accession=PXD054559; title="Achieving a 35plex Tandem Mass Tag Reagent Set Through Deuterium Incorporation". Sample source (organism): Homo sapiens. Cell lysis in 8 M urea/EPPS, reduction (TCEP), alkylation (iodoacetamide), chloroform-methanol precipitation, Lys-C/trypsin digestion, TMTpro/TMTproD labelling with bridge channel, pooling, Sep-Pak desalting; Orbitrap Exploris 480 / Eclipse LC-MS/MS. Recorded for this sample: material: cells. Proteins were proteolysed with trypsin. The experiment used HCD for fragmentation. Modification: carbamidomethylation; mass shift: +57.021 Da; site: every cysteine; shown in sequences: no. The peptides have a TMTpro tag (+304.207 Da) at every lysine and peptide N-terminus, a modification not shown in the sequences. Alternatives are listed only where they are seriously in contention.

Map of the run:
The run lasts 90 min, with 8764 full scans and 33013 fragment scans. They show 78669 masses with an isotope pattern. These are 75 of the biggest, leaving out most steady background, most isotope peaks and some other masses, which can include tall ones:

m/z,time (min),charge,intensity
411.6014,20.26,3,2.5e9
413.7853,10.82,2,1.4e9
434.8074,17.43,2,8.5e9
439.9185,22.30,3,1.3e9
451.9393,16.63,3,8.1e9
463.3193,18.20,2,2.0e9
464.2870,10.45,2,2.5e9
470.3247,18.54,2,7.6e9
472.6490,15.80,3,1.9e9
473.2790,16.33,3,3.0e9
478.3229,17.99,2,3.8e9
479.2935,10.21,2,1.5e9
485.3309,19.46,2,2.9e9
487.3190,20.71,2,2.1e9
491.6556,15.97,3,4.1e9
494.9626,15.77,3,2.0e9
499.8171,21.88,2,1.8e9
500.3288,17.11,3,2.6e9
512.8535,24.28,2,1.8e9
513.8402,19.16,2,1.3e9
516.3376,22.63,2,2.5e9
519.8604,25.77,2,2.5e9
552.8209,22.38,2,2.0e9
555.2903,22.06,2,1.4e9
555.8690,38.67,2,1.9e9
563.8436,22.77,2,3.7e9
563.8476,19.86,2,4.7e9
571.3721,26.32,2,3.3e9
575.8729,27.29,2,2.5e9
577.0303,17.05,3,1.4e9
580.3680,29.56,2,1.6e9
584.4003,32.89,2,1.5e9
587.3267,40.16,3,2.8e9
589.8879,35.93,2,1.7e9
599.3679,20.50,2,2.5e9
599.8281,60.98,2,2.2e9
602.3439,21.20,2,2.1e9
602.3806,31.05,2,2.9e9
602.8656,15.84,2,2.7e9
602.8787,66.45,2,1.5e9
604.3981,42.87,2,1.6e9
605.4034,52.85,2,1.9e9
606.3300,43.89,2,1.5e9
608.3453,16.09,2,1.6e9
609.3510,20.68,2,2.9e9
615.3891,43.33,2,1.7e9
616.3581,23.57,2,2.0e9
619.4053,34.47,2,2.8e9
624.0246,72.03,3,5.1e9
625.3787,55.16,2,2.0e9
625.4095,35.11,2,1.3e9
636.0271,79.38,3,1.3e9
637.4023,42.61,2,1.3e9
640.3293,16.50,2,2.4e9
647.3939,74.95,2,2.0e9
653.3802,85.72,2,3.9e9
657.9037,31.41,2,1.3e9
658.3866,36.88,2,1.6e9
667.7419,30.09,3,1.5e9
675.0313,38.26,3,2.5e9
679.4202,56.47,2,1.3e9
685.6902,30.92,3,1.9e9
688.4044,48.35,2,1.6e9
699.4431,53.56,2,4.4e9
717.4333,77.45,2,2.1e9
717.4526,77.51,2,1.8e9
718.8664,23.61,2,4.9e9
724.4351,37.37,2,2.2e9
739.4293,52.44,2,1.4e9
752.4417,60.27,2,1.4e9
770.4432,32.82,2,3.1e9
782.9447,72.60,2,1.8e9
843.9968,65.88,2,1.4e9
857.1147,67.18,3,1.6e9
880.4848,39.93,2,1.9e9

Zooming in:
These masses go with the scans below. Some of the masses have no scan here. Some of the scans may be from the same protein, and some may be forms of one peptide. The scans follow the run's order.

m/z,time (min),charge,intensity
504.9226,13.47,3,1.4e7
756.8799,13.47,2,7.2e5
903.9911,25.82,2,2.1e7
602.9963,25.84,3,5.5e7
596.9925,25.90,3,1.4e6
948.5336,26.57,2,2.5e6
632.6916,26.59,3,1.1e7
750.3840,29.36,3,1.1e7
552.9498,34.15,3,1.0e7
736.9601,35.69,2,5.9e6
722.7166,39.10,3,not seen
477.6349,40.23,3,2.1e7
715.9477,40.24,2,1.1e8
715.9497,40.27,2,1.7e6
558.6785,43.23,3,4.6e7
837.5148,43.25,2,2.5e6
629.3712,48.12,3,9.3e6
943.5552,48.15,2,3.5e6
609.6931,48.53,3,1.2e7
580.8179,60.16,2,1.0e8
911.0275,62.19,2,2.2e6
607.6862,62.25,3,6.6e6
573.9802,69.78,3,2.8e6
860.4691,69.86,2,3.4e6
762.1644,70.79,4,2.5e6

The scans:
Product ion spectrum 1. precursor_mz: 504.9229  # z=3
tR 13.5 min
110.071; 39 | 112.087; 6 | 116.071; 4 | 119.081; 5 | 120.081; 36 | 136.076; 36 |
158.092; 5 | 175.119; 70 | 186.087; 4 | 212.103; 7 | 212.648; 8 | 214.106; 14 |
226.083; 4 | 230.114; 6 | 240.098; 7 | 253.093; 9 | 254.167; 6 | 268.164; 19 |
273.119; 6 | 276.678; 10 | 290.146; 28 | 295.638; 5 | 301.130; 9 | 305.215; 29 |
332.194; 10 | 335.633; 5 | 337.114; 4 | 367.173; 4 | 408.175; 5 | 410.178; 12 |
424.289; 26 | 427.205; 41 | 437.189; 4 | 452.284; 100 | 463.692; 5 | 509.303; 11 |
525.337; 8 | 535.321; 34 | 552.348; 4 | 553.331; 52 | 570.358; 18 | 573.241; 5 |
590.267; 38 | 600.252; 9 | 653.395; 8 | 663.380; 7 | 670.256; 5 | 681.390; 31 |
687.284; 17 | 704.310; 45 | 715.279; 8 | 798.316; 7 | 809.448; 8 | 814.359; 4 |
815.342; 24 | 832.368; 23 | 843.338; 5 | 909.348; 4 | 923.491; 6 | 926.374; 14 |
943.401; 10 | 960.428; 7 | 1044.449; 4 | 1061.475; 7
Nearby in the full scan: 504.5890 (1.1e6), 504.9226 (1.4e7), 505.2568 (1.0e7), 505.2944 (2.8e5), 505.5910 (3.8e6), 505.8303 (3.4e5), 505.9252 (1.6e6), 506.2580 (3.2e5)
Suggested sequence: FTQQNYHDR, confident, 99%
Peak assignments:
mz,ion
110.071,H immonium
112.087,R-NH3 immonium
120.081,F immonium
136.076,Y immonium
158.092,y1-NH3
175.119,y1
212.103,internal TQ-H2O
214.106,y3^2
230.114,internal TQ
253.093,internal HD
273.119,y2-NH3
290.146,y2
295.638,y4^2
301.130,internal YH
305.215,intact tag
408.175,y6-NH3^2
410.178,y3-NH3
424.289,a1
427.205,y3
452.284,b1
525.337,a2
535.321,b2-H2O
553.331,b2
573.241,y4-NH3
590.267,y4
653.395,a3
663.380,b3-H2O
681.390,b3
687.284,y5-NH3
704.310,y5
809.448,b4
814.359,y6-H2O
815.342,y6-NH3
832.368,y6
923.491,b5
943.401,y7-NH3
960.428,y7
1044.449,y8-NH3
1061.475,y8

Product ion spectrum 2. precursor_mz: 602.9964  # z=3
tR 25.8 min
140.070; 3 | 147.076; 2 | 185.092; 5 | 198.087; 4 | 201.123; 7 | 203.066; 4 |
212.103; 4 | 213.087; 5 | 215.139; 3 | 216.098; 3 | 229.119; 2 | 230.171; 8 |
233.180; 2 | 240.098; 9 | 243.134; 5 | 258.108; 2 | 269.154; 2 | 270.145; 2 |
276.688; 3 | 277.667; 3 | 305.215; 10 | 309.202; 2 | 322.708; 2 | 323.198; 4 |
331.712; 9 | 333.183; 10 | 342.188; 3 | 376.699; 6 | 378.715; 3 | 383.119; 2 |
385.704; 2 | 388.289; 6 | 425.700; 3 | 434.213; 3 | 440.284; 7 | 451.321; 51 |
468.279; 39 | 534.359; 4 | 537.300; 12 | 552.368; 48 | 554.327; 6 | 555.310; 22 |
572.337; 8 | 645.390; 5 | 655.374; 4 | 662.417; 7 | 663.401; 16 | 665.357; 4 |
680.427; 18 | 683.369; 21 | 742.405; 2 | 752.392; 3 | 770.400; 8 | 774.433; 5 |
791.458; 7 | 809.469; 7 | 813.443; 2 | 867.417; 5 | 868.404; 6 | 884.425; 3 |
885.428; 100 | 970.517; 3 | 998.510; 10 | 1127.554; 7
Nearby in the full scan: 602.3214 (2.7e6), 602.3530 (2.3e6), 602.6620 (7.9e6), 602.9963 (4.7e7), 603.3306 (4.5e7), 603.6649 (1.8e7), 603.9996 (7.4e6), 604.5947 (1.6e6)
Suggested sequence: YSQSDLEQTK, confident, 99%
Peak assignments:
mz,ion
198.087,internal SQ-H2O
201.123,internal DL-CO
203.066,internal SD
215.139,internal LE-CO
216.098,internal SQ
229.119,internal DL
240.098,internal EQ-H2O
243.134,internal LE
258.108,internal EQ
276.688,y2^2
305.215,intact tag
331.712,y3-H2O^2
440.284,a1
451.321,y1
468.279,b1
534.359,y2-H2O
537.300,b2-H2O
552.368,y2
555.310,b2
655.374,a3
662.417,y3-H2O
663.401,y3-NH3
665.357,b3-H2O
680.427,y3
683.369,b3
742.405,a4
752.392,b4-H2O
770.400,b4
791.458,y4-H2O
809.469,y4
867.417,b5-H2O
868.404,b5-NH3
885.428,b5
970.517,a6
998.510,b6
1127.554,b7

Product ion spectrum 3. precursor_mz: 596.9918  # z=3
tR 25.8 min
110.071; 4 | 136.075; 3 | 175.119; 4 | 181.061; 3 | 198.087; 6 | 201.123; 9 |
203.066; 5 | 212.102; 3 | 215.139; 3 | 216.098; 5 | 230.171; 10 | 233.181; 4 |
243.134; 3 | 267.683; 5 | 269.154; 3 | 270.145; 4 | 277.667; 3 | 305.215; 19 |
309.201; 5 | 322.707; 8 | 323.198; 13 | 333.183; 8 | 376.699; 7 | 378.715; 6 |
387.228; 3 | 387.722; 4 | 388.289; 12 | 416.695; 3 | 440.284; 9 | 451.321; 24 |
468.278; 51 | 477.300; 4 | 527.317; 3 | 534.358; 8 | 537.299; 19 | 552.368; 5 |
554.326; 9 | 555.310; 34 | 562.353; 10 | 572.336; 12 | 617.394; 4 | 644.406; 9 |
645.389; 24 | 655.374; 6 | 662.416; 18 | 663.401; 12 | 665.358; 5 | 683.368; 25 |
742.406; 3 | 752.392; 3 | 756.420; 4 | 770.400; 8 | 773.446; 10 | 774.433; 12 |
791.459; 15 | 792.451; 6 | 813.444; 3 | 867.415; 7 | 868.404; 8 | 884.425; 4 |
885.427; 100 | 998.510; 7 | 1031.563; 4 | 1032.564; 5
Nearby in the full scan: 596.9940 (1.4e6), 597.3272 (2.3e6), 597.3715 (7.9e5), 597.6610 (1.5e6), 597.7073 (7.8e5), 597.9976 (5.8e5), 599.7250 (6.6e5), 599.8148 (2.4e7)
Against scan 2, this peptide measures about 18.01 Da lighter. Recurring here: scan 2's b1, b2, b3, b4, b5, b6 and y1. Shifted by that mass, divided by the ion's charge: scan 2's y2 to 534.358, y2^2 to 267.683, y3 to 662.416, y4 to 791.459.
Suggested sequence: YSQSDLEQT[Dehydrated]K, fairly confident, 85%
Peak assignments:
mz,ion
136.075,Y immonium
198.087,internal SQ-H2O
203.066,internal SD
212.102,internal QT[Dehydrated]
215.139,internal LE-CO
216.098,internal SQ
243.134,internal LE
267.683,y2^2
305.215,intact tag
322.707,y3-H2O^2
323.198,y3-NH3^2
387.228,y4-H2O^2
387.722,y4-NH3^2
440.284,a1
451.321,y1
468.278,b1
527.317,a2
534.358,y2
537.299,b2-H2O
555.310,b2
644.406,y3-H2O
645.389,y3-NH3
655.374,a3
662.416,y3
665.358,b3-H2O
683.368,b3
742.406,a4
752.392,b4-H2O
770.400,b4
773.446,y4-H2O
774.433,y4-NH3
791.459,y4
867.415,b5-H2O
868.404,b5-NH3
885.427,b5
998.510,b6

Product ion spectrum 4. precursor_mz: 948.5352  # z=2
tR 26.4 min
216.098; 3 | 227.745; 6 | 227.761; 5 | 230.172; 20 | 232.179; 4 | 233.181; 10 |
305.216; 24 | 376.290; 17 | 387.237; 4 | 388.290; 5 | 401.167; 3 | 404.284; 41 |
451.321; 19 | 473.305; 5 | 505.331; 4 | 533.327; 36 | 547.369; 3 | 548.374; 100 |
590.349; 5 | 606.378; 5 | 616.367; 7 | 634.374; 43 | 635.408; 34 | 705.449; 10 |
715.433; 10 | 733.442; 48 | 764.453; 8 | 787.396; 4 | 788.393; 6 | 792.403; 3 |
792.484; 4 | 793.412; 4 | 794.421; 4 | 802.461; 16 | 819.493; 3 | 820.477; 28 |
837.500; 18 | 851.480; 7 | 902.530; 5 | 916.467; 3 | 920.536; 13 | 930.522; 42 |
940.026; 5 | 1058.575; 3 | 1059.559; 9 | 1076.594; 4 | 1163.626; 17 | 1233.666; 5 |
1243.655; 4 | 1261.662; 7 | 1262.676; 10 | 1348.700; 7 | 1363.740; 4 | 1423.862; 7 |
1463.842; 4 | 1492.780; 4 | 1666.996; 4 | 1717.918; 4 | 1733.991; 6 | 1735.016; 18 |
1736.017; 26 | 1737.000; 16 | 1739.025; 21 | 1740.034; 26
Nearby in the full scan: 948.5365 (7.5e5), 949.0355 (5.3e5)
Suggested sequence: VETVSQPSESPK, confident, 99%
Peak assignments:
mz,ion
216.098,internal SQ
305.216,intact tag
376.290,a1
401.167,internal PSES
404.284,b1
451.321,y1
505.331,a2
533.327,b2
548.374,y2
606.378,a3
616.367,b3-H2O
634.374,b3
635.408,y3
705.449,a4
715.433,b4-H2O
733.442,b4
764.453,y4
792.484,a5
802.461,b5-H2O
820.477,b5
851.480,y5
930.522,b6-H2O
940.026,precursor-NH3^2
1058.575,y7-H2O
1059.559,y7-NH3
1076.594,y7
1163.626,y8
1233.666,a9
1243.655,b9-H2O
1261.662,b9
1262.676,b9 13C
1348.700,b10
1363.740,y10
1492.780,y11

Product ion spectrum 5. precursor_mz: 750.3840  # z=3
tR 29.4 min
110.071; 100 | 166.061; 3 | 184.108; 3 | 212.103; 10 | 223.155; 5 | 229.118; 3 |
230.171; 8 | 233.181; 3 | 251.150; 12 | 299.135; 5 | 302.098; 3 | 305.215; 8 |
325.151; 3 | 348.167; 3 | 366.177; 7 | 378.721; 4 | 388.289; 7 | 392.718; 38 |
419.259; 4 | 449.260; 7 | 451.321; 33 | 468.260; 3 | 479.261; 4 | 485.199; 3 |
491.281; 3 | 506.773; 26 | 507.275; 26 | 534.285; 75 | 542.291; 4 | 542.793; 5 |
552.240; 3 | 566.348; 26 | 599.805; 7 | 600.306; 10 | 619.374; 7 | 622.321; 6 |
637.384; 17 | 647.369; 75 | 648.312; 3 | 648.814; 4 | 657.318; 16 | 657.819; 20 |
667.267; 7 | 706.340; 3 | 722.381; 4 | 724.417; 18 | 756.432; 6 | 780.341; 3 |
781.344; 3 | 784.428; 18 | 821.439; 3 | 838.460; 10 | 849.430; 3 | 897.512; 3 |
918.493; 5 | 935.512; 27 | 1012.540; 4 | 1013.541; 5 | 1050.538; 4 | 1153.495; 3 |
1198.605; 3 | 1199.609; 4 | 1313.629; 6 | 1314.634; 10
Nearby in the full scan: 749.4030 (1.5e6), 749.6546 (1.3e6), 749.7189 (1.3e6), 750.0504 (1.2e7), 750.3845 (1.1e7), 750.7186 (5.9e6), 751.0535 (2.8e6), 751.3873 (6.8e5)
Suggested sequence: NDIHLDADDPNSADK as its M+1 isotope, confident, 99%
Peak assignments:
mz,ion
110.071,H immonium
184.108,internal PN-CO
212.103,internal PN
223.155,internal IH-CO
229.118,internal DI
251.150,internal IH
299.135,internal PNS
302.098,internal DAD
305.215,intact tag
366.177,internal DIH
392.718,b4^2
419.259,b1
449.260,b5^2
451.321,y1
468.260,y6^2
479.261,internal DIHL
485.199,internal PNSAD
506.773,b6^2
507.275,b6^2 13C
534.285,b2
542.291,b7^2
542.793,b7^2 13C
566.348,y2
599.805,b8^2
600.306,b8^2 13C
619.374,a3
637.384,y3
647.369,b3
648.312,b9-H2O^2
648.814,b9-H2O^2 13C
657.318,b9^2
657.819,b9^2 13C
724.417,y4
756.432,a4
784.428,b4
821.439,y5-NH3
838.460,y5
897.512,b5
918.493,y6-NH3
935.512,y6
1012.540,b6
1013.541,b6 13C
1050.538,y7
1198.605,b8
1199.609,b8 13C
1313.629,b9
1314.634,b9 13C

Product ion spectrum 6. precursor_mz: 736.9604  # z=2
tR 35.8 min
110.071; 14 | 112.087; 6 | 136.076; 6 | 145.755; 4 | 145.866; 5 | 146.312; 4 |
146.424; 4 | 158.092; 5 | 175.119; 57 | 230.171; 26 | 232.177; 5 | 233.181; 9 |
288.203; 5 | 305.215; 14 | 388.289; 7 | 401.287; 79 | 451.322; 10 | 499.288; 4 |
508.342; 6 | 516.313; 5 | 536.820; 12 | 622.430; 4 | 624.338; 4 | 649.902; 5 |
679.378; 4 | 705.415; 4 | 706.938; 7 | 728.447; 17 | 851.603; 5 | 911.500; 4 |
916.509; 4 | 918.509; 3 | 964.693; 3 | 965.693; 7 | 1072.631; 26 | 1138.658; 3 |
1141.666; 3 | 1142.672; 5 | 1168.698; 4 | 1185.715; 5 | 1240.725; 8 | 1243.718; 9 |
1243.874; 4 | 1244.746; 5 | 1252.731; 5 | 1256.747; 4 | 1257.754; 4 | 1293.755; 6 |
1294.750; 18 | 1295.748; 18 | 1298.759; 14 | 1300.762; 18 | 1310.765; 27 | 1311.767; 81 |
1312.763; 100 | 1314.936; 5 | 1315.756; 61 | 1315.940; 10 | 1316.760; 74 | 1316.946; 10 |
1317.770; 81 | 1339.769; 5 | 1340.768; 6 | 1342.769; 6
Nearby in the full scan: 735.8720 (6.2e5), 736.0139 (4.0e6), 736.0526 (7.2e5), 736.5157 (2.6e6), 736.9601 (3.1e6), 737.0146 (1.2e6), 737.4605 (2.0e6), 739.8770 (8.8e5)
Suggested sequence: GKYDLLR, confident, 99%
Peak assignments:
mz,ion
112.087,R-NH3 immonium
136.076,Y immonium
158.092,y1-NH3
175.119,y1
288.203,y2
305.215,intact tag
401.287,y3
499.288,y4-NH3
516.313,y4
536.820,b4^2
649.902,b6^2
679.378,y5
728.447,precursor-NH3^2
1072.631,b4
1185.715,b5

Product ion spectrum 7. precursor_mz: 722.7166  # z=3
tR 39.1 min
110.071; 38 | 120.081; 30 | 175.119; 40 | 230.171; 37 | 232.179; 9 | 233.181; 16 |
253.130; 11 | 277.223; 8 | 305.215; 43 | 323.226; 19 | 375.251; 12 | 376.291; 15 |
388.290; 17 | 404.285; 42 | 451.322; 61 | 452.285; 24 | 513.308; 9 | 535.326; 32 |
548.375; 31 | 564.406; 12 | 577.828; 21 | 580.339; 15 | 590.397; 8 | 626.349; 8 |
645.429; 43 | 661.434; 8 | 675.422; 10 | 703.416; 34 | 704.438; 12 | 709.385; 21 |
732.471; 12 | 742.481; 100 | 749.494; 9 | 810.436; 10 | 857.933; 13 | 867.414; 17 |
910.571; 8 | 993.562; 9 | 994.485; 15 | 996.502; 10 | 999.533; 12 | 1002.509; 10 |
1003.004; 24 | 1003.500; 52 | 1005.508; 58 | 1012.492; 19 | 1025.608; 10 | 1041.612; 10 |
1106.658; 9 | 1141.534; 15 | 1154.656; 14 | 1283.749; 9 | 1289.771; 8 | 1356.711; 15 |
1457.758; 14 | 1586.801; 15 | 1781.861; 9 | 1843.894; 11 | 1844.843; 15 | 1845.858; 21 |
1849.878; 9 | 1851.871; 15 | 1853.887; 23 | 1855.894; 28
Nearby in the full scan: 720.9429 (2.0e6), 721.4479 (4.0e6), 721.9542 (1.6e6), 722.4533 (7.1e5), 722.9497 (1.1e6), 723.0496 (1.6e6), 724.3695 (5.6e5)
Suggested sequence: FQETSDEFEAARK, confident, 99%
Peak assignments:
mz,ion
120.081,F immonium
305.215,intact tag
375.251,y4^2
451.322,y1
452.285,b1
513.308,y6^2
577.828,y7^2
580.339,b2
590.397,y2-NH3
661.434,y3-NH3
709.385,b3
732.471,y4-NH3
749.494,y4
810.436,b4
857.933,y12^2
994.485,b6-H2O
1012.492,b6
1025.608,y6
1141.534,b7
1154.656,y7
1356.711,y9
1457.758,y10
1586.801,y11

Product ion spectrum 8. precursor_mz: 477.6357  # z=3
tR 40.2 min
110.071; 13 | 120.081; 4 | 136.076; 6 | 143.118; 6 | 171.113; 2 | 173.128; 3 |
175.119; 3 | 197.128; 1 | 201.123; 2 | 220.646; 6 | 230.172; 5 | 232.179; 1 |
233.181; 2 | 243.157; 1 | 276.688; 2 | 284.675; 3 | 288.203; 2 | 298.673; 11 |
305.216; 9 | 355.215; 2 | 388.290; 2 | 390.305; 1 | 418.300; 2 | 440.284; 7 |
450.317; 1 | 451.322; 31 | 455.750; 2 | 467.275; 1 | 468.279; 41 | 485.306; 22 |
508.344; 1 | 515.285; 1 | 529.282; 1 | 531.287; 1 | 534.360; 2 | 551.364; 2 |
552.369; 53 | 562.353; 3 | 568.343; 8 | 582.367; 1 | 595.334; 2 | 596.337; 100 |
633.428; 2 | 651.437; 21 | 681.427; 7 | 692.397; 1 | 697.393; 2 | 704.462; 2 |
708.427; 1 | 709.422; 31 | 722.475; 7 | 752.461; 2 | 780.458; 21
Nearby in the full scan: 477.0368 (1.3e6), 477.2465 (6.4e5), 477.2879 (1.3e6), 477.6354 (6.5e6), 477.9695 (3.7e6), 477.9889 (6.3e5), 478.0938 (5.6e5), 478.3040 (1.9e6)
Suggested sequence: YQIAVTK, fairly confident, 95%
Peak assignments:
mz,ion
136.076,Y immonium
143.118,internal AV-CO
171.113,internal AV
173.128,internal VT-CO
201.123,internal VT
276.688,y2^2
305.216,intact tag
440.284,a1
451.322,y1
468.279,b1
534.360,y2-H2O
552.369,y2
568.343,a2
596.337,b2
633.428,y3-H2O
651.437,y3
681.427,a3
692.397,b3-NH3
704.462,y4-H2O
709.422,b3
722.475,y4
752.461,a4
780.458,b4

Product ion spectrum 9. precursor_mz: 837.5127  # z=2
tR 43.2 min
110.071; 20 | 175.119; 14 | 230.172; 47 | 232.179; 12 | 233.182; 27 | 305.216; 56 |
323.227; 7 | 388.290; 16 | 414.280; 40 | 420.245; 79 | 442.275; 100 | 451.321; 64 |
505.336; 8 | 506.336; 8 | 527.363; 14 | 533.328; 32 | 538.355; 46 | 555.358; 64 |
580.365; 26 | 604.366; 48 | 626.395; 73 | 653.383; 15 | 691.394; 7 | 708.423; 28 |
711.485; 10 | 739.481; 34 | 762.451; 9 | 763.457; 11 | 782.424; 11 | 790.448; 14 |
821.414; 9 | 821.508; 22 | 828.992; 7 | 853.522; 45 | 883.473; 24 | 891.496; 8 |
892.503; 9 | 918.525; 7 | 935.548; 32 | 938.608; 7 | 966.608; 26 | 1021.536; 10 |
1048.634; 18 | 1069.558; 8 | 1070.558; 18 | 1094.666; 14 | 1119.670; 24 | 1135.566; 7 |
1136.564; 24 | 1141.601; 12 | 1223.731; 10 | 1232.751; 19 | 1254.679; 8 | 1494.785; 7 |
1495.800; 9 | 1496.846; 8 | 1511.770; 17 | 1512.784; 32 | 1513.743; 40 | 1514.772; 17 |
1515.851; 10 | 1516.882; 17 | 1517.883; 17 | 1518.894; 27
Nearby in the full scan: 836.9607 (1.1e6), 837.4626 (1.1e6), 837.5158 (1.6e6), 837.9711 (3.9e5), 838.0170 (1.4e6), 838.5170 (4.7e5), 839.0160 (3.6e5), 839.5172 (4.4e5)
Suggested sequence: HLALNLQEK, confident, 99%
Peak assignments:
mz,ion
110.071,H immonium
305.216,intact tag
414.280,a1
442.275,b1
451.321,y1
527.363,a2
555.358,b2
580.365,y2
626.395,b3
691.394,y3-NH3
708.423,y3
711.485,a4
739.481,b4
821.508,y4
853.522,b5
918.525,y5-NH3
935.548,y5
938.608,a6
966.608,b6
1048.634,y6
1094.666,b7
1119.670,y7
1232.751,y8
Probably mixed in: DIAWTEDSK (2+), giving b2 533.328, y2 538.355, b3 604.366, y3 653.383, y4 782.424, b4 790.448, y5 883.473, b5 891.496, b7 1135.566

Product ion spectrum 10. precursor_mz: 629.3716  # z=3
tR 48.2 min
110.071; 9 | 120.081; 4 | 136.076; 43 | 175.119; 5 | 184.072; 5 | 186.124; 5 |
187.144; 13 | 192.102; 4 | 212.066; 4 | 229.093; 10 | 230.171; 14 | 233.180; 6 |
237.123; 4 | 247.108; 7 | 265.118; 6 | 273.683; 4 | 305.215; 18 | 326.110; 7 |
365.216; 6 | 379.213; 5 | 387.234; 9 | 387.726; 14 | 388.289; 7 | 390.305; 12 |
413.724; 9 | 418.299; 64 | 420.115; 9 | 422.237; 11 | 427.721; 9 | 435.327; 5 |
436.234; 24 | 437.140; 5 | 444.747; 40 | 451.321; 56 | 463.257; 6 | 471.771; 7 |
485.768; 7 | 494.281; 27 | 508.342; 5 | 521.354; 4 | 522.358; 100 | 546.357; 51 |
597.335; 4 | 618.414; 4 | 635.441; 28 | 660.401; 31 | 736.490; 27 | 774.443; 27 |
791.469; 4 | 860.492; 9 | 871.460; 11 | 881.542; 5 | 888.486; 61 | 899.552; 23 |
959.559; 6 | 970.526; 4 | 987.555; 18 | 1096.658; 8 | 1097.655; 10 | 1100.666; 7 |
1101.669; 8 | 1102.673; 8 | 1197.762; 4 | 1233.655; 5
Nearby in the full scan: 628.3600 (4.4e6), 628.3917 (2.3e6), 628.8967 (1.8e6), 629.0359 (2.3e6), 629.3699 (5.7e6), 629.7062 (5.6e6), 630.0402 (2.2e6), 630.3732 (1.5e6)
Suggested sequence: LQNNNVYTIAK, confident, 99%
Peak assignments:
mz,ion
136.076,Y immonium
229.093,internal NN
237.123,internal YT-CO
247.108,internal YT-H2O
265.118,internal YT
305.215,intact tag
390.305,a1
418.299,b1
451.321,y1
522.358,y2
546.357,b2
618.414,y3-NH3
635.441,y3
660.401,b3
736.490,y4
774.443,b4
860.492,a5
871.460,b5-NH3
881.542,y5-H2O
888.486,b5
899.552,y5
959.559,a6
970.526,b6-NH3
987.555,b6
1233.655,b8-H2O

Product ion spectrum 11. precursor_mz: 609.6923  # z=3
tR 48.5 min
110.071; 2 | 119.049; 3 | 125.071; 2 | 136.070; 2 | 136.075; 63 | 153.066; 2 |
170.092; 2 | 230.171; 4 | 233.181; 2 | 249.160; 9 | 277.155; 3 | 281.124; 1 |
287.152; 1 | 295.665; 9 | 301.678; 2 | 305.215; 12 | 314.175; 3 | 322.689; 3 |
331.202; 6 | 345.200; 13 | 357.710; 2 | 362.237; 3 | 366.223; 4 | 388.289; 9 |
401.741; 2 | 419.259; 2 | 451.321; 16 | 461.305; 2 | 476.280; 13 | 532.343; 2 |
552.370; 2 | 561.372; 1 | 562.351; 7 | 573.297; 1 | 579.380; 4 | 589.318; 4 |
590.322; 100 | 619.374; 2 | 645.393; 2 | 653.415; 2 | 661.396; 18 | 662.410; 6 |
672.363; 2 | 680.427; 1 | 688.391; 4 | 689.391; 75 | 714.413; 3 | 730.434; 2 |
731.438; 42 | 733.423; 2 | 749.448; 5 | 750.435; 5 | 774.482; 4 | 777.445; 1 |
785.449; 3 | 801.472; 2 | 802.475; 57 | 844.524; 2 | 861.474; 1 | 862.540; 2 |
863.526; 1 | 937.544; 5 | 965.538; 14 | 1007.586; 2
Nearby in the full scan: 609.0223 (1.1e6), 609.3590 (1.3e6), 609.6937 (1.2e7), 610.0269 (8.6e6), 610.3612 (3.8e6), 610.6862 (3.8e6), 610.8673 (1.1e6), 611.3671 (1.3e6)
Suggested sequence: GNNVLYIST[Dehydrated]QK, leaning, 65% / GNNVLYIS[Dehydrated]TQK, doubtful, 25%
Peak assignments (top candidate):
mz,ion
136.075,Y immonium
249.160,internal LY-CO
277.155,internal LY
305.215,intact tag
362.237,b1
366.223,y4-H2O^2
451.321,y1
476.280,b2
561.372,y2-H2O
562.351,y2-NH3
573.297,b3-NH3
579.380,y2
590.322,b3
619.374,y8^2
645.393,y3-NH3
661.396,a4
662.410,y3
672.363,b4-NH3
689.391,b4
731.438,y4-H2O
733.423,y10^2
749.448,y4
774.482,a5
785.449,b5-NH3
802.475,b5
844.524,y5-H2O
862.540,y5
937.544,a6
965.538,b6
1007.586,y6-H2O

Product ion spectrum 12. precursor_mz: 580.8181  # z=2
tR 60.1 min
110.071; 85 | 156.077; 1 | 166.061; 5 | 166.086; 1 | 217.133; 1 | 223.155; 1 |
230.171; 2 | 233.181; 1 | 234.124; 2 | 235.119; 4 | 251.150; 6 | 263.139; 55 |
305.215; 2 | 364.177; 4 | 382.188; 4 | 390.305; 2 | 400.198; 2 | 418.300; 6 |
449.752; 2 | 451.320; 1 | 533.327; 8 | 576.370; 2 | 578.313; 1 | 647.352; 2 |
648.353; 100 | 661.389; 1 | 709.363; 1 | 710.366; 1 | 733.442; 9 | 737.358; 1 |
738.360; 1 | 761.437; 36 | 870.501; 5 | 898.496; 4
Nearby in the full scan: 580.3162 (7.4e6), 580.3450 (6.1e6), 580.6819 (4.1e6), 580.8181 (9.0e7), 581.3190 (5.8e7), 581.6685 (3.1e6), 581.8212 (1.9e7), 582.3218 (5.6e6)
Suggested sequence: LDDIHPF, confident, 98%
Peak assignments:
mz,ion
110.071,H immonium
166.086,y1
223.155,internal IH-CO
235.119,internal HP
251.150,internal IH
263.139,y2
305.215,intact tag
382.188,y3-H2O
390.305,a1
400.198,y3
418.300,b1
449.752,b5^2
533.327,b2
648.353,b3
733.442,a4
761.437,b4
870.501,a5
898.496,b5

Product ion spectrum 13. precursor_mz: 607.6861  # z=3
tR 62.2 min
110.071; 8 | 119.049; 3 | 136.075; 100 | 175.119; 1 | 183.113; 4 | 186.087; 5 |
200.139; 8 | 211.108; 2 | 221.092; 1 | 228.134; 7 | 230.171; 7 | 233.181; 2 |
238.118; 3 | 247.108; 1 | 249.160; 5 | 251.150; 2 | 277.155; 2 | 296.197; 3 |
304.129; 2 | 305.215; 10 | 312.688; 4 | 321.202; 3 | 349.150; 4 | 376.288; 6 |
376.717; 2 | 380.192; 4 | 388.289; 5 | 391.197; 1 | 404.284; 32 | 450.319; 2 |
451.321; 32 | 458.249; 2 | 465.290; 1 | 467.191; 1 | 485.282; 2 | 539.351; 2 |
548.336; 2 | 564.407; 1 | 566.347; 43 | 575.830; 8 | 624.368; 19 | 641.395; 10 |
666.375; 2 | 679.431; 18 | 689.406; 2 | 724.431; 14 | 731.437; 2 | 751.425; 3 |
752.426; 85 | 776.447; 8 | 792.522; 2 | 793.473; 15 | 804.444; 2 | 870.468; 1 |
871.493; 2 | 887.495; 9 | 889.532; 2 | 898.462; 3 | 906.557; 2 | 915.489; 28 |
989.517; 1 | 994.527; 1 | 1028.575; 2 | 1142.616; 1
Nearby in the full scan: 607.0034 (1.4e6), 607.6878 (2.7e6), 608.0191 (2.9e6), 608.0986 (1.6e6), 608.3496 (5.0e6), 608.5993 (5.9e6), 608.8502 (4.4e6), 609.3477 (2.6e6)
Suggested sequence: VYGQYLNLDK, confident, 99%
Peak assignments:
mz,ion
136.075,Y immonium
186.087,internal GQ
200.139,internal LN-CO
221.092,internal YG
228.134,internal LN
249.160,internal YL-CO
277.155,internal YL
305.215,intact tag
349.150,internal YGQ
376.288,a1
391.197,internal YLN
404.284,b1
451.321,y1
539.351,a2
548.336,y2-H2O
566.347,y2
624.368,b3
679.431,y3
724.431,a4
752.426,b4
776.447,y4-NH3
793.473,y4
887.495,a5
889.532,y5-NH3
898.462,b5-NH3
906.557,y5
915.489,b5
1028.575,b6
1142.616,b7

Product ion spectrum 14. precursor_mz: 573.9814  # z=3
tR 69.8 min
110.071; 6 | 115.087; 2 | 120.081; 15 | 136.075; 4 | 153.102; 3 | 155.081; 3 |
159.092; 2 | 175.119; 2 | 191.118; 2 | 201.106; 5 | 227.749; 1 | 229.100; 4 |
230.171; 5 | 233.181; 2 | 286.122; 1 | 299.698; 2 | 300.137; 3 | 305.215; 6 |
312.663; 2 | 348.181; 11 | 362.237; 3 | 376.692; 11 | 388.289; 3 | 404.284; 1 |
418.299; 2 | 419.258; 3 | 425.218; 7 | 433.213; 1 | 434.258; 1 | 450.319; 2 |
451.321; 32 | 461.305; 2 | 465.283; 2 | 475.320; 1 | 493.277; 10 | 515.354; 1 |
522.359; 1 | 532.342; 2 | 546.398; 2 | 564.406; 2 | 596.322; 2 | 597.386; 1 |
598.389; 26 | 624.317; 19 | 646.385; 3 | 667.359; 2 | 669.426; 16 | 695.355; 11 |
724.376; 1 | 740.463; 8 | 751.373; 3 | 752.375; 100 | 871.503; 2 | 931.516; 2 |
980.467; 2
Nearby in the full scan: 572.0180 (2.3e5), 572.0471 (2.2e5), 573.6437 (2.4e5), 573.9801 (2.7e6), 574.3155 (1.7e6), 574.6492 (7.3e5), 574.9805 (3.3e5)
Suggested sequence: GMMAGPMAAFK, confident, 99%
Peak assignments:
mz,ion
120.081,F immonium
155.081,internal GP
201.106,internal PM-CO
229.100,internal PM
286.122,internal GPM
299.698,y2^2
300.137,internal PMA
305.215,intact tag
362.237,b1
451.321,y1
465.283,a2
493.277,b2
596.322,a3
598.389,y2
624.317,b3
667.359,a4
669.426,y3
695.355,b4
724.376,a5
740.463,y4
752.375,b5
871.503,y5
980.467,b7

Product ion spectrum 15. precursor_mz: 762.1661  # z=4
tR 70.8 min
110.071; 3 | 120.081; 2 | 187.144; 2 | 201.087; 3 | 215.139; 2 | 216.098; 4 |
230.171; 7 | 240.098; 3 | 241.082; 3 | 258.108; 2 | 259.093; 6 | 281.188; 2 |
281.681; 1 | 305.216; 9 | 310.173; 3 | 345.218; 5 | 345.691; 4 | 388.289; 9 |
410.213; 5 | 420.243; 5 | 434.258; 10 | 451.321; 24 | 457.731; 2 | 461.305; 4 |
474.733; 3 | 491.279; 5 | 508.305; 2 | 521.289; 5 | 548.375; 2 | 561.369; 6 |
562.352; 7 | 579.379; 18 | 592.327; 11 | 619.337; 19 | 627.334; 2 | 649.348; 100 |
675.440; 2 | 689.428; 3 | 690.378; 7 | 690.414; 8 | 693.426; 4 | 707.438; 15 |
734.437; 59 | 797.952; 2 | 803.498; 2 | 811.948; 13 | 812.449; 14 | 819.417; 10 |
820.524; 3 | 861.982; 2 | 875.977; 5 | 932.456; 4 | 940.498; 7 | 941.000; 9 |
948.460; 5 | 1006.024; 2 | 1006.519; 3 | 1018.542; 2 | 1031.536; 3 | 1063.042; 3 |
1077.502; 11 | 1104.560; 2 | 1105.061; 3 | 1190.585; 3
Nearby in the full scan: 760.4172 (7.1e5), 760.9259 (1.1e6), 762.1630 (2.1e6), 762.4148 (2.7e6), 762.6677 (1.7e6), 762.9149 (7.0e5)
Suggested sequence: DAQAEEEIKQEMNTLQQK, confident, 99%
Peak assignments:
mz,ion
281.681,y2-NH3^2
305.216,intact tag
420.243,b1
451.321,y1
491.279,b2
561.369,y2-H2O
562.352,y2-NH3
579.379,y2
619.337,b3
675.440,internal EIK
689.428,y3-H2O
690.378,b4
690.414,y3-NH3
707.438,y3
803.498,y4-NH3
811.948,b9^2
812.449,b9^2 13C
819.417,b5
820.524,y4
875.977,b10^2
940.498,b11^2
941.000,b11^2 13C
948.460,b6
1006.024,b12^2
1006.519,b12^2 13C
1063.042,b13^2
1077.502,b7
1104.560,b14-H2O^2
1105.061,b14-NH3^2
1190.585,b8

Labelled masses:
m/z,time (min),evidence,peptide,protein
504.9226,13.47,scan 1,FTQQNYHDR,GTPBP4
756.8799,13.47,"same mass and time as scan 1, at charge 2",FTQQNYHDR,GTPBP4
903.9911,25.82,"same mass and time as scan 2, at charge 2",YSQSDLEQTK,SMC1A
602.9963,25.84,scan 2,YSQSDLEQTK,SMC1A
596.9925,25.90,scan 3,YSQSDLEQT[Dehydrated]K,SMC1A
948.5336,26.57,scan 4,VETVSQPSESPK,SCAF11
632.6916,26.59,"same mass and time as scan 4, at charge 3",VETVSQPSESPK,SCAF11
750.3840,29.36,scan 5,NDIHLDADDPNSADK as its M+1 isotope,SCAF11
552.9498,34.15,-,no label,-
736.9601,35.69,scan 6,GKYDLLR,MRPS22
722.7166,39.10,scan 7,FQETSDEFEAARK,SMC1A
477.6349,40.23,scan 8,YQIAVTK,SMC1A (or a close relative)
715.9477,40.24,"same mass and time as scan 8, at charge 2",YQIAVTK,SMC1A (or a close relative)
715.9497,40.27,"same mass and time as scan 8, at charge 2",YQIAVTK,SMC1A (or a close relative)
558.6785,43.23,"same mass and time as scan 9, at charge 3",HLALNLQEK,SMC1A
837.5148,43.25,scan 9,HLALNLQEK,SMC1A
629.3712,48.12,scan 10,LQNNNVYTIAK,AP2B1
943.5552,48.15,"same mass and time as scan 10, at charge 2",LQNNNVYTIAK,AP2B1
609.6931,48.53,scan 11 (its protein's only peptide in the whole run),GNNVLYIST[Dehydrated]QK (site uncertain),LSM6 (rests on one peptide)
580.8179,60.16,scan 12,LDDIHPF,GTPBP4
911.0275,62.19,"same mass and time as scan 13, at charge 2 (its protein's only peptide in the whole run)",VYGQYLNLDK,PPP2R3C (rests on one peptide)
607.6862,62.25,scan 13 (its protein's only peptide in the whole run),VYGQYLNLDK,PPP2R3C (rests on one peptide)
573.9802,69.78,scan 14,GMMAGPMAAFK,GLYR1
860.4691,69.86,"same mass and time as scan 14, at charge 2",GMMAGPMAAFK,GLYR1
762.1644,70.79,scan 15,DAQAEEEIKQEMNTLQQK,SMC1A

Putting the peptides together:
- Scans 1 and 12: 2 peptides of GTP-binding protein 4 (GTPBP4, Q9BZE4). These scans cover residues 53-61 and 72-78 of its 634 residues.
- Scans 2, 3, 7, 8, 9 and 15: 5 peptides of Structural maintenance of chromosomes protein 1A (SMC1A, Q14683). These scans cover residues 530-536, 714-723, 726-734, 992-1009 and 1038-1050 of its 1233 residues. 1 of the peptides could also come from a close relative.
- Scans 4 and 5: 2 peptides of Protein SCAF11 (SCAF11, Q99590). These scans cover residues 767-778 and 1001-1015 of its 1463 residues.